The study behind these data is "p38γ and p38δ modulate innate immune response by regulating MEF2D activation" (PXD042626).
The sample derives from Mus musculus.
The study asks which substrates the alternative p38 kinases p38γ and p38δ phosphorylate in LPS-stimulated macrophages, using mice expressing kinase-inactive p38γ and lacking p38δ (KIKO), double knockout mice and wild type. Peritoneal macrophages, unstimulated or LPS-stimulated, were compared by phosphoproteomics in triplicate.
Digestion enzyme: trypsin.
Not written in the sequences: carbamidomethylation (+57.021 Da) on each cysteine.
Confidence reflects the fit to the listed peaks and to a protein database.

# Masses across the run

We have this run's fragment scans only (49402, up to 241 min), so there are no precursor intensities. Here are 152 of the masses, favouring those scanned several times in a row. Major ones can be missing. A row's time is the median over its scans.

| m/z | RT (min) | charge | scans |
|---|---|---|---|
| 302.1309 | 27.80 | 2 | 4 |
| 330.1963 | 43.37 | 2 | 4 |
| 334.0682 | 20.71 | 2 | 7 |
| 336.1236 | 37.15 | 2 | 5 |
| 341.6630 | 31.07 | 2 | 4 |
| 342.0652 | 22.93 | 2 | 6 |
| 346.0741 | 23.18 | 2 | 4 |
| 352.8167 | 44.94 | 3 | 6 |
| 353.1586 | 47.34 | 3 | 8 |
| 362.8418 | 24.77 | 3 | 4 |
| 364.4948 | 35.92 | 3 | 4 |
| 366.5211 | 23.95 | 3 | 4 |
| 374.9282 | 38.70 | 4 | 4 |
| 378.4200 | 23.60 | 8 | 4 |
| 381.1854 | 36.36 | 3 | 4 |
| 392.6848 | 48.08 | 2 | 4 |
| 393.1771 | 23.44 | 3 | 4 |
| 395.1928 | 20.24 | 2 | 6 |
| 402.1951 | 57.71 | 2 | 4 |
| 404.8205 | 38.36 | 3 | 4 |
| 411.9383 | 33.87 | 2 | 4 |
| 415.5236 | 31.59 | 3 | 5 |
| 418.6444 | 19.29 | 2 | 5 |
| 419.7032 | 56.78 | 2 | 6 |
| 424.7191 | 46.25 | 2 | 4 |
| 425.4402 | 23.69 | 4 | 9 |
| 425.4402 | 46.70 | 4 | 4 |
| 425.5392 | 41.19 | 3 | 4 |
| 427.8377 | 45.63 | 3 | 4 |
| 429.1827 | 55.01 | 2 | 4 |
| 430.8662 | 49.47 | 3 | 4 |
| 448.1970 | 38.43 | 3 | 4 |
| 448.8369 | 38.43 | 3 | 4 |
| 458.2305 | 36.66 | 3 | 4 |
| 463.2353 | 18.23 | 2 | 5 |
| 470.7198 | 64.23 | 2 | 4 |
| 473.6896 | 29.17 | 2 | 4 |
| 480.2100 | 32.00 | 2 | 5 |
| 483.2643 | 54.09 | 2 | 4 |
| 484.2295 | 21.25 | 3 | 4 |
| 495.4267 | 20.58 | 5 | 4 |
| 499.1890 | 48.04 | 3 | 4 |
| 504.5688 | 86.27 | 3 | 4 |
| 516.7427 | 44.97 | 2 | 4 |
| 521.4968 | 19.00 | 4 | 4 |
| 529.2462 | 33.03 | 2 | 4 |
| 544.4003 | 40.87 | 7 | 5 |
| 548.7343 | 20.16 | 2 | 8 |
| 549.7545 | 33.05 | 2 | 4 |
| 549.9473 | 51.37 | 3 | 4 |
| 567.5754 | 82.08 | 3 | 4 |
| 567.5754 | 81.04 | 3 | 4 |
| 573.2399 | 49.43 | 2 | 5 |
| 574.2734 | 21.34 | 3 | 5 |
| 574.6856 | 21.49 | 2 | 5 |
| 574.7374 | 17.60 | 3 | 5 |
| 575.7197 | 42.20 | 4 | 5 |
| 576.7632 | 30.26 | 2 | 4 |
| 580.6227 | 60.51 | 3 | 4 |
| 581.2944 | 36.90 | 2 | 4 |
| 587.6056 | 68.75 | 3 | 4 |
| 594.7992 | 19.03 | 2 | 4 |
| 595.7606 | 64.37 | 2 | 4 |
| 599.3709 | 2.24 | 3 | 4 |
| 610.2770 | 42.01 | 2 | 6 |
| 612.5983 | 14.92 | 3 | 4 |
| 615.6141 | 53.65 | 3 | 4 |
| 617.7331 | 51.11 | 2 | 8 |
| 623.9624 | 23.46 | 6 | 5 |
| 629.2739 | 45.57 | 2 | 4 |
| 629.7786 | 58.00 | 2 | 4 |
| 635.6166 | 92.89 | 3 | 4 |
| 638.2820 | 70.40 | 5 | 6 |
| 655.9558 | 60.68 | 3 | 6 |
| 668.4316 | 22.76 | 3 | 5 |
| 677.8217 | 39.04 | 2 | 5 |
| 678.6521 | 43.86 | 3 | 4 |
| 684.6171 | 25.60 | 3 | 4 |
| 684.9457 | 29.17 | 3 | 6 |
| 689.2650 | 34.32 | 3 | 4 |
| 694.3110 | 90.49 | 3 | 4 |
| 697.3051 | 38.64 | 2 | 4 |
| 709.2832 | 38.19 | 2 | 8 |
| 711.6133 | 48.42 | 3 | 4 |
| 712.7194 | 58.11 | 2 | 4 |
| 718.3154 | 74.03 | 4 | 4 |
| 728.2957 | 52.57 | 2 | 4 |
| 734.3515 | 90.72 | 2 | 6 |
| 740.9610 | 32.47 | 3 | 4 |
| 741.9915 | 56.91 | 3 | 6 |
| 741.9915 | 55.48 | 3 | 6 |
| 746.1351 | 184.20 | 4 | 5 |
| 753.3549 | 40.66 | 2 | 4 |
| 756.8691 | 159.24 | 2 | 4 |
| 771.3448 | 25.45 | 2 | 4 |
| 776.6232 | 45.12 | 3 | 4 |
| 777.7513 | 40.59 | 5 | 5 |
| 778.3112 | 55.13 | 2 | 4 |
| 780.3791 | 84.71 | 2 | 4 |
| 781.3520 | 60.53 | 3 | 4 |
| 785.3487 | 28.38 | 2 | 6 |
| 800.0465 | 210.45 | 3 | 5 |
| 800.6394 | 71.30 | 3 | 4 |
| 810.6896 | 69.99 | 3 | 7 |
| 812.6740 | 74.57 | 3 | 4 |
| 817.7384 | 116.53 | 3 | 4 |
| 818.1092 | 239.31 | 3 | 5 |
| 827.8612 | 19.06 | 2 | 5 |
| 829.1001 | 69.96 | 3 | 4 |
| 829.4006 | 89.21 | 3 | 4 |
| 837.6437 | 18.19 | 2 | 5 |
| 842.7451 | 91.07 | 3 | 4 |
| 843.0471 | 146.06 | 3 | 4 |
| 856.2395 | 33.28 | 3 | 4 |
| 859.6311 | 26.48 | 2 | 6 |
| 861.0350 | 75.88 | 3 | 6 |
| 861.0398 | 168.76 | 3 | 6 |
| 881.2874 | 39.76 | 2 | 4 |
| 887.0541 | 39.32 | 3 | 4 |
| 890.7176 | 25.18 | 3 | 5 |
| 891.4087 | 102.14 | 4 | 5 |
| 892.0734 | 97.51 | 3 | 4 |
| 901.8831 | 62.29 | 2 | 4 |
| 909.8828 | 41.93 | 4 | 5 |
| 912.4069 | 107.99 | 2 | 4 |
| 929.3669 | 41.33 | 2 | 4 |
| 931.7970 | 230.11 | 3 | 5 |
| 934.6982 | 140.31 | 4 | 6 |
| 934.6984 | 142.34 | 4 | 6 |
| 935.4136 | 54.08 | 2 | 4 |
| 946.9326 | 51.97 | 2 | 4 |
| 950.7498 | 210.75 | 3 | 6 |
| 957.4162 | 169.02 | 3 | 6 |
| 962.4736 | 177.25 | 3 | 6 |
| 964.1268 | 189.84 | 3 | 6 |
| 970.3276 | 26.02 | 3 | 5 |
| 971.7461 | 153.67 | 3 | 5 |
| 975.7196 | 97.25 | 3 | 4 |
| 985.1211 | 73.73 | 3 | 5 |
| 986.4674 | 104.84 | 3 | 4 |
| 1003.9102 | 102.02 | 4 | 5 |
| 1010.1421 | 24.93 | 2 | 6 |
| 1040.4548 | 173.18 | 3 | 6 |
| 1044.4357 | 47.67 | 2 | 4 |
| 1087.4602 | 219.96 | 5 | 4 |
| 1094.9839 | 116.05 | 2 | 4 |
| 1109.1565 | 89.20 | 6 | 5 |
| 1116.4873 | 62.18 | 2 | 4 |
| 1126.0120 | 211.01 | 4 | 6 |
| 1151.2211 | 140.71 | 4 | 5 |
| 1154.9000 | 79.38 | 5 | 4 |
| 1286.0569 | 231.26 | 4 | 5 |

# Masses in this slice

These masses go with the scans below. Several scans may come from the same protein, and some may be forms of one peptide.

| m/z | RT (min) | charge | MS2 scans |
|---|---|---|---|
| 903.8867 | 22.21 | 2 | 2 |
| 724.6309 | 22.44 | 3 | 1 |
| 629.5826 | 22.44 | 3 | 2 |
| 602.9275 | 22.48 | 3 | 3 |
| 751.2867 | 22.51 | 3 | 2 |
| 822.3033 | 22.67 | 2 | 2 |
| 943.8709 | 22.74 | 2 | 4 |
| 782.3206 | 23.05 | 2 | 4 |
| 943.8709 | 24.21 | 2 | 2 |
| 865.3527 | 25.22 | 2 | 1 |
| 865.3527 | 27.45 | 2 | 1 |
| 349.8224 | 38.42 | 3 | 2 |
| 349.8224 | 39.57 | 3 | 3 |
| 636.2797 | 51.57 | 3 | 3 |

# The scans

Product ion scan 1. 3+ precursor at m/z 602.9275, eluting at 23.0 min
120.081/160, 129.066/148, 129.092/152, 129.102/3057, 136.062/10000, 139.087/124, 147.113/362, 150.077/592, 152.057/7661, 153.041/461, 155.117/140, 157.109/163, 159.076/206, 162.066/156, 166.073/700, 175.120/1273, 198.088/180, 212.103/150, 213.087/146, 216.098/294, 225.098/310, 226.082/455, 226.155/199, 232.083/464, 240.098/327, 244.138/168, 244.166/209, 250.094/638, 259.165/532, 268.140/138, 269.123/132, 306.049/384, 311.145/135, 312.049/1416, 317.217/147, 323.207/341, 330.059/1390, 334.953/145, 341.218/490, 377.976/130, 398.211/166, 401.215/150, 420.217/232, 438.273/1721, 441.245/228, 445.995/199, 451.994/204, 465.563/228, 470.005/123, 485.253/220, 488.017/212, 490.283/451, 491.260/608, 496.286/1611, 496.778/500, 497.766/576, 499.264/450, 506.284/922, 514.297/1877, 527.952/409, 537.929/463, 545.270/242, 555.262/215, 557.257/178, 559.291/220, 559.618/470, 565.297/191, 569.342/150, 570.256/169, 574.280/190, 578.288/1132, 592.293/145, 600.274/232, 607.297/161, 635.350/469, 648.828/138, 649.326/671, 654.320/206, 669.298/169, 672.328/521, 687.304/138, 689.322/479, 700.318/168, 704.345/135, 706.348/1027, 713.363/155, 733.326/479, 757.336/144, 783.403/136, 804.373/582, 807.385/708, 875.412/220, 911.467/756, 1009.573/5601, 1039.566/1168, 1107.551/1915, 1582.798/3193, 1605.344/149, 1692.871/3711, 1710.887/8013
Best match: SRTGS[+79.9663]ESSQTGASATSGR (0.40); SRTGSES[+79.9663]SQTGASATSGR (0.15); SRT[+79.9663]GSESSQTGASATSGR (0.15); SRTGSESS[+79.9663]QTGASATSGR (0.15)
Protein: Eukaryotic translation initiation factor 4B (Eif4b, Q8BGD9)
Explained peaks for the leading candidate: {"y1": 175.120, "y4": 420.217, "y5": 491.260, "y6": 578.288, "y7": 649.326, "y8": 706.348, "y9": 807.385, "y12++": 555.262, "b2": 244.138, "y1-H2O": 157.109, "y8-NH3": 689.322, "y16-H3PO4++": 733.326, "b6-H3PO4": 600.274, "b7-H3PO4": 687.304, "p-H3PO4+++": 570.256}

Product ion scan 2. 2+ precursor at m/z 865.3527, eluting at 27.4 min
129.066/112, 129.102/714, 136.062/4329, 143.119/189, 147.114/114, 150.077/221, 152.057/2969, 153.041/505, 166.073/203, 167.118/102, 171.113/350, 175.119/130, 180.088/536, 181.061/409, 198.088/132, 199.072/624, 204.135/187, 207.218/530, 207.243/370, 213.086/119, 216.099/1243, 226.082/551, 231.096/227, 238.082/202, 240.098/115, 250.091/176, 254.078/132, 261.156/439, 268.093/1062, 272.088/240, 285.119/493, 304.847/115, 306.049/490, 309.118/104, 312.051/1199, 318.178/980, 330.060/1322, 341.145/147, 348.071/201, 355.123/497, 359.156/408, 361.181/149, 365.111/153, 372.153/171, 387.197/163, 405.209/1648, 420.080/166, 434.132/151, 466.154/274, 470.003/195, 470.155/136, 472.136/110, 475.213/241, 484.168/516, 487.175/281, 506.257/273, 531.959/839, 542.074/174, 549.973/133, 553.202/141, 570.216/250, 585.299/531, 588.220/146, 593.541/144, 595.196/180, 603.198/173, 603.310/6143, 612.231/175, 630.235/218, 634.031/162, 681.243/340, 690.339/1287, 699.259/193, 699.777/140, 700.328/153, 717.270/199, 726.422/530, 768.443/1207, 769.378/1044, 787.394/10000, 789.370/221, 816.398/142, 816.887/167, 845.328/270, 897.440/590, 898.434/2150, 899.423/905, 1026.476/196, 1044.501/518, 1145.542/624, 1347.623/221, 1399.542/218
Best match: SQS[+79.9663]SDTEQPSPTSGGGK (0.85); SQSS[+79.9663]DTEQPSPTSGGGK (0.15)
Protein: Eukaryotic translation initiation factor 4B (Eif4b, Q8BGD9)
Explained peaks for the leading candidate: {"y1": 147.114, "y2": 204.135, "y3": 261.156, "y4": 318.178, "y5": 405.209, "y6": 506.257, "y7": 603.310, "y8": 690.339, "y9": 787.394, "y11": 1044.501, "y12": 1145.542, "b2": 216.099, "y1-H2O": 129.102, "y5-H2O": 387.197, "y7-H2O": 585.299, "y9-H2O": 769.378, "y10-H2O": 897.440, "y10-NH3": 898.434, "y11-H2O": 1026.476, "b2-H2O": 198.088, "b2-NH3": 199.072, "b3-H3PO4": 285.119, "b4-H3PO4": 372.153, "b5-H3PO4": 487.175, "b6-H3PO4": 588.220, "b7-H3PO4": 717.270, "b8-H3PO4": 845.328, "internal TE-H2O": 213.086, "internal TE": 231.096, "internal TEQ-H2O": 341.145, "internal TEQ": 359.156}

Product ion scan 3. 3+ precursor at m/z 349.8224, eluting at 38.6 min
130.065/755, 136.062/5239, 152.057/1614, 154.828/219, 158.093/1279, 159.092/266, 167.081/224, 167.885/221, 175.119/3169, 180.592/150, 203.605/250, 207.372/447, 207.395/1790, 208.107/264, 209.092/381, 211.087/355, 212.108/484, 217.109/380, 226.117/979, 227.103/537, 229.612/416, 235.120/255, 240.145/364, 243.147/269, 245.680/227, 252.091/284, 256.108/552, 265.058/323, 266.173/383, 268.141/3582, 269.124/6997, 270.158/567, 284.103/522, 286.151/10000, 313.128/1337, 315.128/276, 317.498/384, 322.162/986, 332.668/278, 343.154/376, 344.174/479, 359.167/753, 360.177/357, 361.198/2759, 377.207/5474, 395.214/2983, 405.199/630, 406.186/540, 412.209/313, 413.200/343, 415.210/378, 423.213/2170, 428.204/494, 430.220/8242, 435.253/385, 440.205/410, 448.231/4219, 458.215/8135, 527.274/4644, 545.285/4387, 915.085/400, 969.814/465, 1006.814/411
Best match: ERHPS[+79.9663]WR (0.80)
Protein: Eukaryotic translation initiation factor 4B (Eif4b, Q8BGD9), if the peptide is right
Explained peaks: {"y1": 175.119, "y2": 361.198, "y4++": 313.128, "b2": 286.151, "b3": 423.213, "b3++": 212.108, "y1-NH3": 158.093, "y2-NH3": 344.174, "y3-H3PO4": 430.220, "y4-H3PO4": 527.274, "y5-H3PO4++": 332.668, "b2-H2O": 268.141, "b2-NH3": 269.124, "b3-H2O": 405.199, "b3-NH3": 406.186, "a3": 395.214, "internal HP": 235.120, "internal PS[+79.9663]": 265.058, "immonium W": 159.092}

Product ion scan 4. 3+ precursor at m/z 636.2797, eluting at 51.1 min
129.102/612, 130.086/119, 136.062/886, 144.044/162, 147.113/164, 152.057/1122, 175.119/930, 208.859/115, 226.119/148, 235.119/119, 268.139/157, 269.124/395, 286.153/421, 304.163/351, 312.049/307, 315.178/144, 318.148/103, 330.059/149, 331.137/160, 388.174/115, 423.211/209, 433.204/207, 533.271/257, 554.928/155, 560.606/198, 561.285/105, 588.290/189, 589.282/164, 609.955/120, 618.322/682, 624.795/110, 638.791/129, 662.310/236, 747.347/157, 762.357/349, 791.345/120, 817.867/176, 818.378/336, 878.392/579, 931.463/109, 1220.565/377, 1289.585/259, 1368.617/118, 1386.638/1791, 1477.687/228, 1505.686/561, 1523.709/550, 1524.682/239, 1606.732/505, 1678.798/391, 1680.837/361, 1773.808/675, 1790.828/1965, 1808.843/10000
Best match: ERHPS[+79.9663]WRSEETQER (0.99)
Protein: Eukaryotic translation initiation factor 4B (Eif4b, Q8BGD9)
Explained peaks: {"y1": 175.119, "y2": 304.163, "y4": 533.271, "y5": 662.310, "y6": 791.345, "y7": 878.392, "y9": 1220.565, "b2": 286.153, "b3": 423.211, "y10-H3PO4": 1289.585, "y11-H3PO4": 1386.638, "y12-H3PO4": 1523.709, "y12-H3PO4++": 762.357, "b2-H2O": 268.139, "b2-NH3": 269.124, "b5-H3PO4": 589.282, "b7-H3PO4": 931.463, "b10-H3PO4++": 638.791, "b12-H3PO4": 1505.686, "b13-H3PO4++": 817.867}

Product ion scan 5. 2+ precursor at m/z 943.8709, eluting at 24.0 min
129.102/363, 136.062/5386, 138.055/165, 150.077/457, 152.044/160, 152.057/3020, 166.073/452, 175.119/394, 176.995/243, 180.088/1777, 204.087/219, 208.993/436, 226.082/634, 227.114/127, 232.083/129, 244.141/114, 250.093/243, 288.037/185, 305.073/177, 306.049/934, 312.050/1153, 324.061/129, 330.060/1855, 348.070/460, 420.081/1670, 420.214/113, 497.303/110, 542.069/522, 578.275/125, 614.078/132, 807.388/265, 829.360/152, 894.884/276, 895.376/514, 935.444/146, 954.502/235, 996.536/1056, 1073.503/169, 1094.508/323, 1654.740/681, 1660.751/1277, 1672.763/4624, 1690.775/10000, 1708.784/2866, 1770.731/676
Best match: SRTGS[+79.9663]ESS[+79.9663]QTGASATSGR (0.15); SRT[+79.9663]GSESS[+79.9663]QTGASATSGR (0.15); SRTGSES[+79.9663]S[+79.9663]QTGASATSGR (0.15); SRTGS[+79.9663]ES[+79.9663]SQTGASATSGR (0.10)
Protein: Eukaryotic translation initiation factor 4B (Eif4b, Q8BGD9), if the peptide is right
Explained peaks for the leading candidate: {"y1": 175.119, "y4": 420.214, "y6": 578.275, "y9": 807.388, "y10": 935.444, "b2": 244.141, "b2-NH3": 227.114, "p-H3PO4++": 894.884}

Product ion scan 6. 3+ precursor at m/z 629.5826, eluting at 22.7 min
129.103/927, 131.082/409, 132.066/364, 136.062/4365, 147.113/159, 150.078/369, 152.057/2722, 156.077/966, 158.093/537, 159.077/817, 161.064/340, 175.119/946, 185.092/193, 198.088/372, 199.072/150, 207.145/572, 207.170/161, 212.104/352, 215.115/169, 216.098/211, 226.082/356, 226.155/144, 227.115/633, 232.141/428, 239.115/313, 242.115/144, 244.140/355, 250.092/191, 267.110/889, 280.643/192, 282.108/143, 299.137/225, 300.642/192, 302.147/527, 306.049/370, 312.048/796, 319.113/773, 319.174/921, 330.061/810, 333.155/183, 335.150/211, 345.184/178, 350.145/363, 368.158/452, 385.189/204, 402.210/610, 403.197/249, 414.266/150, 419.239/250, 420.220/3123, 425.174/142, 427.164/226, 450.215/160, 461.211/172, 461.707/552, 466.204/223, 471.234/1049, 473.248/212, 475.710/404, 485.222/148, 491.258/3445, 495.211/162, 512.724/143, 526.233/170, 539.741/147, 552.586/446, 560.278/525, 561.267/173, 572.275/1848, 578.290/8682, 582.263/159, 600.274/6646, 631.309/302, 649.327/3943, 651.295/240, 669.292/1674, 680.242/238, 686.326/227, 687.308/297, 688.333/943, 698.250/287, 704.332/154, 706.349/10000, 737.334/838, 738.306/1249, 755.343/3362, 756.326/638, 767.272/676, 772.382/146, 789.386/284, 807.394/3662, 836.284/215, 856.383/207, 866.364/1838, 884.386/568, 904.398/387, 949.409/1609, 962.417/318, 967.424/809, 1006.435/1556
Best match: SRTGS[+79.9663]ESS[+79.9663]QTGASATSGR (0.60); SRTGS[+79.9663]ES[+79.9663]SQTGASATSGR (0.25); SRT[+79.9663]GSESS[+79.9663]QTGASATSGR (0.10)
Protein: Eukaryotic translation initiation factor 4B (Eif4b, Q8BGD9)
Explained peaks for the leading candidate: {"y1": 175.119, "y2": 232.141, "y3": 319.174, "y4": 420.220, "y5": 491.258, "y6": 578.290, "y7": 649.327, "y8": 706.349, "y9": 807.394, "b2": 244.140, "b4": 402.210, "b6": 698.250, "y1-NH3": 158.093, "y2-NH3": 215.115, "y3-NH3": 302.147, "y4-NH3": 403.197, "y5-H2O": 473.248, "y6-H2O": 560.278, "y6-NH3": 561.267, "y6-H2O++": 280.643, "y8-H2O": 688.333, "y9-H2O": 789.386, "b2-NH3": 227.115, "b5-H3PO4": 471.234, "b6-H3PO4": 600.274, "b6-H2O": 680.242, "b6-H3PO4++": 300.642, "b7-H3PO4": 687.308, "b7-H2O": 767.272, "internal TG-CO": 131.082, "internal TG": 159.077, "internal GAS-H2O": 198.088, "internal GAS": 216.098}

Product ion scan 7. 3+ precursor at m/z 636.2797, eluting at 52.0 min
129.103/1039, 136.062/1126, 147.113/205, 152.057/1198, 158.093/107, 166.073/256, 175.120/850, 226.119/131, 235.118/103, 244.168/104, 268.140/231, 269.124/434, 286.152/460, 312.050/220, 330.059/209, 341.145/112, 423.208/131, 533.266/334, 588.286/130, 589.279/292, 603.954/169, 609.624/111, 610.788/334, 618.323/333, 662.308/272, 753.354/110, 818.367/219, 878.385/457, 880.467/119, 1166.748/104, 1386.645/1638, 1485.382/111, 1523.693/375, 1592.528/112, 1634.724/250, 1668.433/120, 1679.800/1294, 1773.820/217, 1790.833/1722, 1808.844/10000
Same precursor as scan 4. Shared peaks include that scan's b2, b3, y1, y4, y5 and y7.
Best match: ERHPS[+79.9663]WRSEETQER (0.99)
Protein: Eukaryotic translation initiation factor 4B (Eif4b, Q8BGD9)
Explained peaks: {"y1": 175.120, "y4": 533.266, "y5": 662.308, "y7": 878.385, "y9++": 610.788, "b2": 286.152, "b3": 423.208, "y1-NH3": 158.093, "y11-H3PO4": 1386.645, "y12-H3PO4": 1523.693, "y13-H3PO4": 1679.800, "b2-H2O": 268.140, "b2-NH3": 269.124, "b5-H3PO4": 589.279, "b12-H3PO4++": 753.354, "b13-H3PO4": 1634.724}

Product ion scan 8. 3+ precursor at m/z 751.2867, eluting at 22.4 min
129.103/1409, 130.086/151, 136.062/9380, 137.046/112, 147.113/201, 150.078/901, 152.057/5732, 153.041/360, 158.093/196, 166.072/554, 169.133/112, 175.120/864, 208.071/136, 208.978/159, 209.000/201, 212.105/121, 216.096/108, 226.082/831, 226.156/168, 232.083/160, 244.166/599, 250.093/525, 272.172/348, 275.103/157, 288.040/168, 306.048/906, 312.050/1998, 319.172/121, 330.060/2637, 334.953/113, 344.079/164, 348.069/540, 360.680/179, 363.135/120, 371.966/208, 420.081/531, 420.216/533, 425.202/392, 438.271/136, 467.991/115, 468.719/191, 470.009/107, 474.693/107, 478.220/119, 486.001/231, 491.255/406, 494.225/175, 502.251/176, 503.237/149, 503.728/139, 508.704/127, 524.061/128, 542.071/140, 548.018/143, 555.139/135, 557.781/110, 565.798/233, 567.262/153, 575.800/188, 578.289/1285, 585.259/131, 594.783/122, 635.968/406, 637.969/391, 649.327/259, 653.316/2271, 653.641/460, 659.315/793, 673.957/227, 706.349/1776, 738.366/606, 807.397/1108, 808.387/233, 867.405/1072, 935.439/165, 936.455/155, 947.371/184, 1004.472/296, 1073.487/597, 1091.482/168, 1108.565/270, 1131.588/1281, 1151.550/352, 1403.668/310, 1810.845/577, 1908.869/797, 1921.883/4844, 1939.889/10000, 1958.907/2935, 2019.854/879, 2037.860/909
Best match: ERS[+79.9663]RTGSES[+79.9663]S[+79.9663]QTGASATSGR (0.20); ERS[+79.9663]RTGS[+79.9663]ESS[+79.9663]QTGASATSGR (0.10); ERSRT[+79.9663]GSES[+79.9663]S[+79.9663]QTGASATSGR (0.10); ERSRTGS[+79.9663]ES[+79.9663]S[+79.9663]QTGASATSGR (0.10)
Protein: Eukaryotic translation initiation factor 4B (Eif4b, Q8BGD9), if the peptide is right
Explained peaks for the leading candidate: {"y1": 175.120, "y3": 319.172, "y4": 420.216, "y5": 491.255, "y6": 578.289, "y7": 649.327, "y8": 706.349, "y9": 807.397, "y10": 935.439, "y1-NH3": 158.093, "y11-H3PO4": 1004.472}

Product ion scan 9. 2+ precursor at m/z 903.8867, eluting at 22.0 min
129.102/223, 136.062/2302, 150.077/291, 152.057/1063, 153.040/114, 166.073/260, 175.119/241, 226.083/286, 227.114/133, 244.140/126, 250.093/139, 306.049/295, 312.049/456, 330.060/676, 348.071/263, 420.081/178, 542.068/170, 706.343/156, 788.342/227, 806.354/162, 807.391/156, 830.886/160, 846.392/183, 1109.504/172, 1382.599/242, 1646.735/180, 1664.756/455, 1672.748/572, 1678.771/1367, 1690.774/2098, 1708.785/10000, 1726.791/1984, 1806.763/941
Best match: SRT[+79.9663]GSESSQTGASATSGR (0.65); SRTGS[+79.9663]ESSQTGASATSGR (0.10); S[+79.9663]RTGSESSQTGASATSGR (0.05)
Protein: Eukaryotic translation initiation factor 4B (Eif4b, Q8BGD9)
Explained peaks for the leading candidate: {"y1": 175.119, "y8": 706.343, "y9": 807.391, "y12": 1109.504, "y15": 1382.599, "b2": 244.140, "b2-NH3": 227.114}

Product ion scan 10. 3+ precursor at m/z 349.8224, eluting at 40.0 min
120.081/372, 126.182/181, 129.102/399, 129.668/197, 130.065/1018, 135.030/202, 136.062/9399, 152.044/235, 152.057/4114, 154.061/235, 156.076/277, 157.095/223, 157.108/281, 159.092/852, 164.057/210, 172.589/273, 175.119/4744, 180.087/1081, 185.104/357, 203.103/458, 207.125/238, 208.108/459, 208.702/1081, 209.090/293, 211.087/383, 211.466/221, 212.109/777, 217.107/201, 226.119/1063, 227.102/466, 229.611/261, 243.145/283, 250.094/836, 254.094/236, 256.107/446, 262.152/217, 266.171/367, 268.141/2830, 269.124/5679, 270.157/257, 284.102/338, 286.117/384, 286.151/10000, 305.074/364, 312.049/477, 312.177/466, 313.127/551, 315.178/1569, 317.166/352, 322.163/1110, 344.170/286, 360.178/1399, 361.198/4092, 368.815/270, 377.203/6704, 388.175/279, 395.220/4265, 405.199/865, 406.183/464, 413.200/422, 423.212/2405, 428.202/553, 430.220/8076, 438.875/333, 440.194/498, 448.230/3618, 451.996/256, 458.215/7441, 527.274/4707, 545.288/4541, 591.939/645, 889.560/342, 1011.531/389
Against scan 4, this peptide measures about 859.37 Da lighter. The peaks in common include that scan's b2, b3 and y1. Shifted by that mass: scan 4's y9 to 361.198 (y2 here).
Best match: ERHPS[+79.9663]WR (0.75)
Protein: Eukaryotic translation initiation factor 4B (Eif4b, Q8BGD9), if the peptide is right
Explained peaks: {"y1": 175.119, "y2": 361.198, "y4++": 313.127, "y4+++": 209.090, "b2": 286.151, "b3": 423.212, "b3++": 212.109, "y1-H2O": 157.108, "y2-NH3": 344.170, "y2-NH3++": 172.589, "y3-H3PO4": 430.220, "y4-H3PO4": 527.274, "b2-H2O": 268.141, "b2-NH3": 269.124, "b3-H2O": 405.199, "b3-NH3": 406.183, "b3-H2O++": 203.103, "a3": 395.220, "p-H3PO4+++": 317.166, "immonium W": 159.092}

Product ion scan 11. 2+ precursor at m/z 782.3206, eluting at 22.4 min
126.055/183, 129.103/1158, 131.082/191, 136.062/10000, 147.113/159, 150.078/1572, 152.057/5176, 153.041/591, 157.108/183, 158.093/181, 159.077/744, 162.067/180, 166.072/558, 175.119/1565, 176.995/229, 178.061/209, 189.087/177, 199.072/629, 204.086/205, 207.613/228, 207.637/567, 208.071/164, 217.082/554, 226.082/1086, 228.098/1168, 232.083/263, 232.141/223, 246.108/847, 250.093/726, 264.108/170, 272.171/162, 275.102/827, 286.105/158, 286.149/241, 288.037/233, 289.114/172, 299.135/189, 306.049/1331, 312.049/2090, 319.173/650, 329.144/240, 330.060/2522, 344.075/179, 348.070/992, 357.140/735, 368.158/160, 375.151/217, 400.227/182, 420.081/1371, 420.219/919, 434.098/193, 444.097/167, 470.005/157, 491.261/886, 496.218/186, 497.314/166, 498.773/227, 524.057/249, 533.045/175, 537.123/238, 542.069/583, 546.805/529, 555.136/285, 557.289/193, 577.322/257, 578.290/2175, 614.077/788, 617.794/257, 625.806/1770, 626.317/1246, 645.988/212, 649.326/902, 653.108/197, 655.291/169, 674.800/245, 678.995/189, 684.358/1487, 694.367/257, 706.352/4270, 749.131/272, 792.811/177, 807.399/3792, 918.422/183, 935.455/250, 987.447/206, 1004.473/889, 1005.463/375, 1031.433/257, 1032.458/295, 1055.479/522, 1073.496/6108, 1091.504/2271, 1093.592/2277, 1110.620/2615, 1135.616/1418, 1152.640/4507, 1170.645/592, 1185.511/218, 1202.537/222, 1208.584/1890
Best match: TGSES[+79.9663]SQTGASATSGR (0.80); TGSESS[+79.9663]QTGASATSGR (0.20)
Protein: Eukaryotic translation initiation factor 4B (Eif4b, Q8BGD9)
Explained peaks for the leading candidate: {"y1": 175.119, "y2": 232.141, "y3": 319.173, "y4": 420.219, "y5": 491.261, "y6": 578.290, "y7": 649.326, "y8": 706.352, "y9": 807.399, "y10": 935.455, "b2": 159.077, "b3": 246.108, "b4": 375.151, "y1-H2O": 157.108, "y1-NH3": 158.093, "y10-NH3": 918.422, "y11-H2O": 1004.473, "y11-NH3": 1005.463, "y12-H3PO4": 1091.504, "b3-H2O": 228.098, "b4-H2O": 357.140, "a2": 131.082}

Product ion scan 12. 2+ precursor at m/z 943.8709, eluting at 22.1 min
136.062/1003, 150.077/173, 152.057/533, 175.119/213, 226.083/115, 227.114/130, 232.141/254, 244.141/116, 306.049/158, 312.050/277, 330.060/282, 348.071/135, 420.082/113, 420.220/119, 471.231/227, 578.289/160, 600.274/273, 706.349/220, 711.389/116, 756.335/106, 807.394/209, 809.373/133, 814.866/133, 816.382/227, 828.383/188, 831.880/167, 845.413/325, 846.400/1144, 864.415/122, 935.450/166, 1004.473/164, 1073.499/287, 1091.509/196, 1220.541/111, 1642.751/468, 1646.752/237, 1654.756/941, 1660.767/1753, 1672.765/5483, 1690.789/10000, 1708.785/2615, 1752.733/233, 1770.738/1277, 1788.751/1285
Best match: SRTGS[+79.9663]ESS[+79.9663]QTGASATSGR (0.40); SRT[+79.9663]GSESS[+79.9663]QTGASATSGR (0.25); SRTGS[+79.9663]ES[+79.9663]SQTGASATSGR (0.10); SRT[+79.9663]GSES[+79.9663]SQTGASATSGR (0.05)
Protein: Eukaryotic translation initiation factor 4B (Eif4b, Q8BGD9)
Explained peaks for the leading candidate: {"y1": 175.119, "y2": 232.141, "y4": 420.220, "y6": 578.289, "y8": 706.349, "y9": 807.394, "y10": 935.450, "b2": 244.141, "y11-H3PO4": 1004.473, "y12-H3PO4": 1091.509, "y13-H3PO4": 1220.541, "b2-NH3": 227.114, "b5-H3PO4": 471.231, "b6-H3PO4": 600.274}

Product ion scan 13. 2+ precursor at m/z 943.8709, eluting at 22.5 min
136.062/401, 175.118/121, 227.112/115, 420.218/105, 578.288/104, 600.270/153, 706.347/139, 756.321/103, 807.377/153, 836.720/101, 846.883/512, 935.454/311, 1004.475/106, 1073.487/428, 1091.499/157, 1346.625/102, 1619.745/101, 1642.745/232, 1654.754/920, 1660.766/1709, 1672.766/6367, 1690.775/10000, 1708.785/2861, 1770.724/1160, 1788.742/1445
Best match: SRTGS[+79.9663]ESS[+79.9663]QTGASATSGR (0.30); SRT[+79.9663]GSESS[+79.9663]QTGASATSGR (0.20); SRTGS[+79.9663]ES[+79.9663]SQTGASATSGR (0.10); S[+79.9663]RTGSESS[+79.9663]QTGASATSGR (0.10)
Protein: Eukaryotic translation initiation factor 4B (Eif4b, Q8BGD9), if the peptide is right
Explained peaks for the leading candidate: {"y1": 175.118, "y4": 420.218, "y6": 578.288, "y8": 706.347, "y10": 935.454, "y11-H3PO4": 1004.475, "y12-H3PO4": 1091.499, "b2-NH3": 227.112, "b6-H3PO4": 600.270}

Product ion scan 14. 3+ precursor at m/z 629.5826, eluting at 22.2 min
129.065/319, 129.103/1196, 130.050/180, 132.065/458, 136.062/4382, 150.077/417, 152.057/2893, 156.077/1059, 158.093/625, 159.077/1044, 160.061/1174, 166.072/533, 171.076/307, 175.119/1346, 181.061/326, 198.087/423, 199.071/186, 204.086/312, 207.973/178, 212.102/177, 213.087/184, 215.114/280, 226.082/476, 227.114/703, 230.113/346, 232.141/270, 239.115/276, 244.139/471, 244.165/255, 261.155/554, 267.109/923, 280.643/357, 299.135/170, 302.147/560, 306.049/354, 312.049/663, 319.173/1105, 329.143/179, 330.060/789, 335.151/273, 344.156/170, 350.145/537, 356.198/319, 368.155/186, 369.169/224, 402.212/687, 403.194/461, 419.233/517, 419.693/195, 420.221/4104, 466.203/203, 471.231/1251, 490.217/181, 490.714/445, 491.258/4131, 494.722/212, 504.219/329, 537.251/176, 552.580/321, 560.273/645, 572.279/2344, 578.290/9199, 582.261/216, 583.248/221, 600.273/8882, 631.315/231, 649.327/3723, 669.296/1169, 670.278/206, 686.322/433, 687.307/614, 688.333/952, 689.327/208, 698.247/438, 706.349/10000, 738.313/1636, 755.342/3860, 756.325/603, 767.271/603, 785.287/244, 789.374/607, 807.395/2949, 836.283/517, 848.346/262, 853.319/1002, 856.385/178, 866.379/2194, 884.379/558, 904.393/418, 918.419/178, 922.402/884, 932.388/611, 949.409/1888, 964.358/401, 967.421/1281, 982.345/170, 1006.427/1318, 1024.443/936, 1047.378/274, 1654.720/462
Best match: SRTGS[+79.9663]ESS[+79.9663]QTGASATSGR (0.75); SRT[+79.9663]GSESS[+79.9663]QTGASATSGR (0.20)
Protein: Eukaryotic translation initiation factor 4B (Eif4b, Q8BGD9)
Explained peaks for the leading candidate: {"y1": 175.119, "y2": 232.141, "y3": 319.173, "y4": 420.221, "y5": 491.258, "y6": 578.290, "y7": 649.327, "y8": 706.349, "y9": 807.395, "b2": 244.139, "b4": 402.212, "b6": 698.247, "b7": 785.287, "y1-NH3": 158.093, "y2-NH3": 215.114, "y3-NH3": 302.147, "y4-NH3": 403.194, "y6-H2O++": 280.643, "y7-H2O": 631.315, "y8-H2O": 688.333, "y8-NH3": 689.327, "b2-NH3": 227.114, "b5-H3PO4": 471.231, "b6-H3PO4": 600.273, "b7-H3PO4": 687.307, "b7-H2O": 767.271, "b7-H3PO4++": 344.156, "internal GA": 129.065, "internal TG": 159.077, "internal QT-H2O": 212.102, "internal QT": 230.113}

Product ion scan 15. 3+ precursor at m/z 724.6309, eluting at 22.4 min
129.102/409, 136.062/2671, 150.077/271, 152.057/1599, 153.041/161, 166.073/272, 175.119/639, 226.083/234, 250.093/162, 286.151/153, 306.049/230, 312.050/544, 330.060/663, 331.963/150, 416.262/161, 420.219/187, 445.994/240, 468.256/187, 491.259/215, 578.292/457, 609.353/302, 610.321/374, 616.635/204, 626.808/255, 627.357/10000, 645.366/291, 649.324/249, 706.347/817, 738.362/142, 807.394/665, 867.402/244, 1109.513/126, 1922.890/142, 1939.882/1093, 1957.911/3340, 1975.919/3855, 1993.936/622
Best match: ERS[+79.9663]RTGS[+79.9663]ESSQTGASATSGR (0.30); ERS[+79.9663]RT[+79.9663]GSESSQTGASATSGR (0.20); ERSRT[+79.9663]GS[+79.9663]ESSQTGASATSGR (0.15); ERS[+79.9663]RTGSESS[+79.9663]QTGASATSGR (0.05)
Protein: Eukaryotic translation initiation factor 4B (Eif4b, Q8BGD9), if the peptide is right
Explained peaks for the leading candidate: {"y1": 175.119, "y4": 420.219, "y5": 491.259, "y6": 578.292, "y7": 649.324, "y8": 706.347, "y9": 807.394, "y12": 1109.513, "b2": 286.151}

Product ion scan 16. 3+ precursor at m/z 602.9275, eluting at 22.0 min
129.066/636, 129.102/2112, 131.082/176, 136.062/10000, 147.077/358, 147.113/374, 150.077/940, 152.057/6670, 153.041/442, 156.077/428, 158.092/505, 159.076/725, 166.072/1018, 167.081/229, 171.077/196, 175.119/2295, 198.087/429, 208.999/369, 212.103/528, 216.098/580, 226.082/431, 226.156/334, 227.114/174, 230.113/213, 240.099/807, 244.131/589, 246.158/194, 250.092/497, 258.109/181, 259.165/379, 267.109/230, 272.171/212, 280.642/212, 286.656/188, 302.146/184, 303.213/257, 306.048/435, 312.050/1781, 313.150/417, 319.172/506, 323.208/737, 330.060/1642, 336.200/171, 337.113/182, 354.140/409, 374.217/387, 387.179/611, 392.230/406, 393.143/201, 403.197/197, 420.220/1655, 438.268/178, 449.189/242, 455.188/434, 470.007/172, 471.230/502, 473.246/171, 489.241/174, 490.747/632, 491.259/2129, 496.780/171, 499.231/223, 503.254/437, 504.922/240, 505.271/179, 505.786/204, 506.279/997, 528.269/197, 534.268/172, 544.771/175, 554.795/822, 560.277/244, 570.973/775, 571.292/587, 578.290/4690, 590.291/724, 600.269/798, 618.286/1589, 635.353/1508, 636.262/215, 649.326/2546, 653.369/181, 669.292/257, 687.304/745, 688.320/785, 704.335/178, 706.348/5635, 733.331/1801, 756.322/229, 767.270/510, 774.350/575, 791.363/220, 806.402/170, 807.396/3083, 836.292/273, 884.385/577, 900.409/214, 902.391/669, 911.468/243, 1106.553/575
Best match: SRTGSES[+79.9663]SQTGASATSGR (0.85); SRTGSESS[+79.9663]QTGASATSGR (0.10)
Protein: Eukaryotic translation initiation factor 4B (Eif4b, Q8BGD9)
Explained peaks for the leading candidate: {"y1": 175.119, "y3": 319.172, "y4": 420.220, "y5": 491.259, "y6": 578.290, "y7": 649.326, "y8": 706.348, "y9": 807.396, "b5": 489.241, "b6": 618.286, "b7++": 393.143, "y1-NH3": 158.092, "y3-NH3": 302.146, "y4-NH3": 403.197, "y5-H2O": 473.246, "y6-H2O": 560.277, "y6-H2O++": 280.642, "y16-H3PO4++": 733.331, "b2-NH3": 227.114, "b5-H2O": 471.230, "b6-H2O": 600.269, "b7-H3PO4": 687.304, "b7-H2O": 767.270, "b9-H3PO4": 902.391, "a6": 590.291, "internal GAS-H2O": 198.087, "internal TGA-H2O": 212.103, "internal GAS": 216.098, "internal TGA": 230.113}

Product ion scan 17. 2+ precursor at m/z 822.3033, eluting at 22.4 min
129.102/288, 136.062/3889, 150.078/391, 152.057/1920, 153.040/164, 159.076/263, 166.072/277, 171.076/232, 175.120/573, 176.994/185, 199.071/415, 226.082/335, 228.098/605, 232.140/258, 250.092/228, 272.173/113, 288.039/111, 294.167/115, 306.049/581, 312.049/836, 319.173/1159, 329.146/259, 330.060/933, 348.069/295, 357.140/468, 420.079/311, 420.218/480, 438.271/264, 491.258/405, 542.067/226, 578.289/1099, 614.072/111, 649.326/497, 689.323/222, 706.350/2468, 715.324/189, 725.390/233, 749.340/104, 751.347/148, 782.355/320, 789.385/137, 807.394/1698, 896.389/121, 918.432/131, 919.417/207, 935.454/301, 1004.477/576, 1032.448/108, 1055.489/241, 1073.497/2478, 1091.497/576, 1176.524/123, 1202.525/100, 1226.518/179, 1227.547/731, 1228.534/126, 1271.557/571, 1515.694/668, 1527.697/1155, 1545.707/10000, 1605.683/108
Compared with scan 16, the neutral mass is about 163.17 Da lighter. The peaks in common include scan 16's y1, y3, y4, y5, y6, y7, y8 and y9.
Best match: TGS[+79.9663]ESS[+79.9663]QTGASATSGR (0.75); TGS[+79.9663]ES[+79.9663]SQTGASATSGR (0.15)
Protein: Eukaryotic translation initiation factor 4B (Eif4b, Q8BGD9)
Explained peaks for the leading candidate: {"y1": 175.120, "y2": 232.140, "y3": 319.173, "y4": 420.218, "y5": 491.258, "y6": 578.289, "y7": 649.326, "y8": 706.350, "y9": 807.394, "y10": 935.454, "b2": 159.076, "y8-NH3": 689.323, "y9-H2O": 789.385, "y10-NH3": 918.432, "y11-H3PO4": 1004.477, "y12-H3PO4": 1091.497, "b3-H3PO4": 228.098, "b4-H3PO4": 357.140}

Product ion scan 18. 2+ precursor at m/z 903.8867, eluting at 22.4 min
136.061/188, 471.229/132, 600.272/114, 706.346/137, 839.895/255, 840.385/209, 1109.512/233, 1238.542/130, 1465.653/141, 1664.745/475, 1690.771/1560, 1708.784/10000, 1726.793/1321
Best match: SRTGS[+79.9663]ESSQTGASATSGR (0.30); SRT[+79.9663]GSESSQTGASATSGR (0.20); S[+79.9663]RTGSESSQTGASATSGR (0.10)
Protein: Eukaryotic translation initiation factor 4B (Eif4b, Q8BGD9), if the peptide is right
Explained peaks for the leading candidate: {"y8": 706.346, "y12": 1109.512, "y13": 1238.542, "y16-H3PO4": 1465.653, "b5-H3PO4": 471.229, "b6-H3PO4": 600.272}

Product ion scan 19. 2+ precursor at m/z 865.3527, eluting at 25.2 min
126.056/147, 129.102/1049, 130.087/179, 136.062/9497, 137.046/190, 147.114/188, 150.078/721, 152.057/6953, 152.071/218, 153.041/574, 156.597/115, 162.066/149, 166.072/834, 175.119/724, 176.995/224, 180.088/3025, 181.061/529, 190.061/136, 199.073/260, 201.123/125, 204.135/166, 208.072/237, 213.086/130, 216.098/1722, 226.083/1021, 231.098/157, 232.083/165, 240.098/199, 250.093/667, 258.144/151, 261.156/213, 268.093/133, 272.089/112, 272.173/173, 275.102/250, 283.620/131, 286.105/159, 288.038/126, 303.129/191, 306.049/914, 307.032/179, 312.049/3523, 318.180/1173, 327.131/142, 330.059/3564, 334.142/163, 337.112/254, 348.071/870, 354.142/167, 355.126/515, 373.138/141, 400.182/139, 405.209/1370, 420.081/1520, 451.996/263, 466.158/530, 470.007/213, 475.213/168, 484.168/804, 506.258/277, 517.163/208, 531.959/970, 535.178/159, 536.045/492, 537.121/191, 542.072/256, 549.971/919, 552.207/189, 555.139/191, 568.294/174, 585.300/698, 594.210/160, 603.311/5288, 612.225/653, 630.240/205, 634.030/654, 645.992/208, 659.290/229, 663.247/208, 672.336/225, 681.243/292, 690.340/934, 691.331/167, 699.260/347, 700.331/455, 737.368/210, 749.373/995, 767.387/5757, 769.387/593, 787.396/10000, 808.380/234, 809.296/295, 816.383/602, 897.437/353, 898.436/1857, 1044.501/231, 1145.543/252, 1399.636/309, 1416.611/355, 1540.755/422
The same precursor as scan 2, but 2 min earlier. A modification may sit on another residue here, which would move the fragments between the two sites. The peaks in common include scan 2's y4, y5, y6, y7, y8, y9, y11 and y12.
Best match: SQSS[+79.9663]DTEQPSPTSGGGK (0.80); SQSSDT[+79.9663]EQPSPTSGGGK (0.15)
Protein: Eukaryotic translation initiation factor 4B (Eif4b, Q8BGD9)
Explained peaks for the leading candidate: {"y1": 147.114, "y2": 204.135, "y3": 261.156, "y4": 318.180, "y5": 405.209, "y6": 506.258, "y7": 603.311, "y8": 690.340, "y9": 787.396, "y11": 1044.501, "y12": 1145.543, "b2": 216.098, "b3": 303.129, "y1-H2O": 129.102, "y1-NH3": 130.087, "y7-H2O": 585.300, "y8-H2O": 672.336, "y9-H2O": 769.387, "y10-H2O": 897.437, "y10-NH3": 898.436, "y15-H3PO4": 1416.611, "b2-NH3": 199.073, "b3-NH3": 286.105, "internal PTSGG": 400.182}

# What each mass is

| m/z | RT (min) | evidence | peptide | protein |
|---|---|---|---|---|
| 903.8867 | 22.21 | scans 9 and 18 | SRT[+79.9663]GSESSQTGASATSGR (site uncertain) | Eif4b |
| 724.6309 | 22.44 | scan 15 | ERS[+79.9663]RTGS[+79.9663]ESSQTGASATSGR (only a guess) | Eif4b, if the peptide is right |
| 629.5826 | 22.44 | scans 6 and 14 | SRTGS[+79.9663]ESS[+79.9663]QTGASATSGR (site uncertain) | Eif4b |
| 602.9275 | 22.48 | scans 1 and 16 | SRTGSES[+79.9663]SQTGASATSGR (site uncertain) | Eif4b |
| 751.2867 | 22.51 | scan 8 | ERS[+79.9663]RTGSES[+79.9663]S[+79.9663]QTGASATSGR (only a guess) | Eif4b, if the peptide is right |
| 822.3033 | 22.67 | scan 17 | TGS[+79.9663]ESS[+79.9663]QTGASATSGR (site uncertain) | Eif4b |
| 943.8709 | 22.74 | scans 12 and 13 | SRTGS[+79.9663]ESS[+79.9663]QTGASATSGR (site uncertain) | Eif4b |
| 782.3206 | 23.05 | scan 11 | TGSES[+79.9663]SQTGASATSGR (site uncertain) | Eif4b |
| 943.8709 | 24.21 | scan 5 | SRTGS[+79.9663]ESS[+79.9663]QTGASATSGR (only a guess) | Eif4b, if the peptide is right |
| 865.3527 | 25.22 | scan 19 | SQSS[+79.9663]DTEQPSPTSGGGK (site uncertain) | Eif4b |
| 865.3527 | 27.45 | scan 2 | SQS[+79.9663]SDTEQPSPTSGGGK (site uncertain) | Eif4b |
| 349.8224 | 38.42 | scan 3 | ERHPS[+79.9663]WR (uncertain) | Eif4b, if the peptide is right |
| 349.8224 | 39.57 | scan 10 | ERHPS[+79.9663]WR (uncertain) | Eif4b, if the peptide is right |
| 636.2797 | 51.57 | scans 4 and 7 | ERHPS[+79.9663]WRSEETQER | Eif4b |

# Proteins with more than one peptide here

- Scans 1, 2, 4, 6, 7, 9, 11, 12, 14, 16, 17 and 19: 4 peptides of Eukaryotic translation initiation factor 4B (Eif4b, Q8BGD9). These scans cover residues 402-415, 418-435 and 495-511 of its 611 residues. Scans 3, 5, 8, 10, 13, 15 and 18 may belong here too.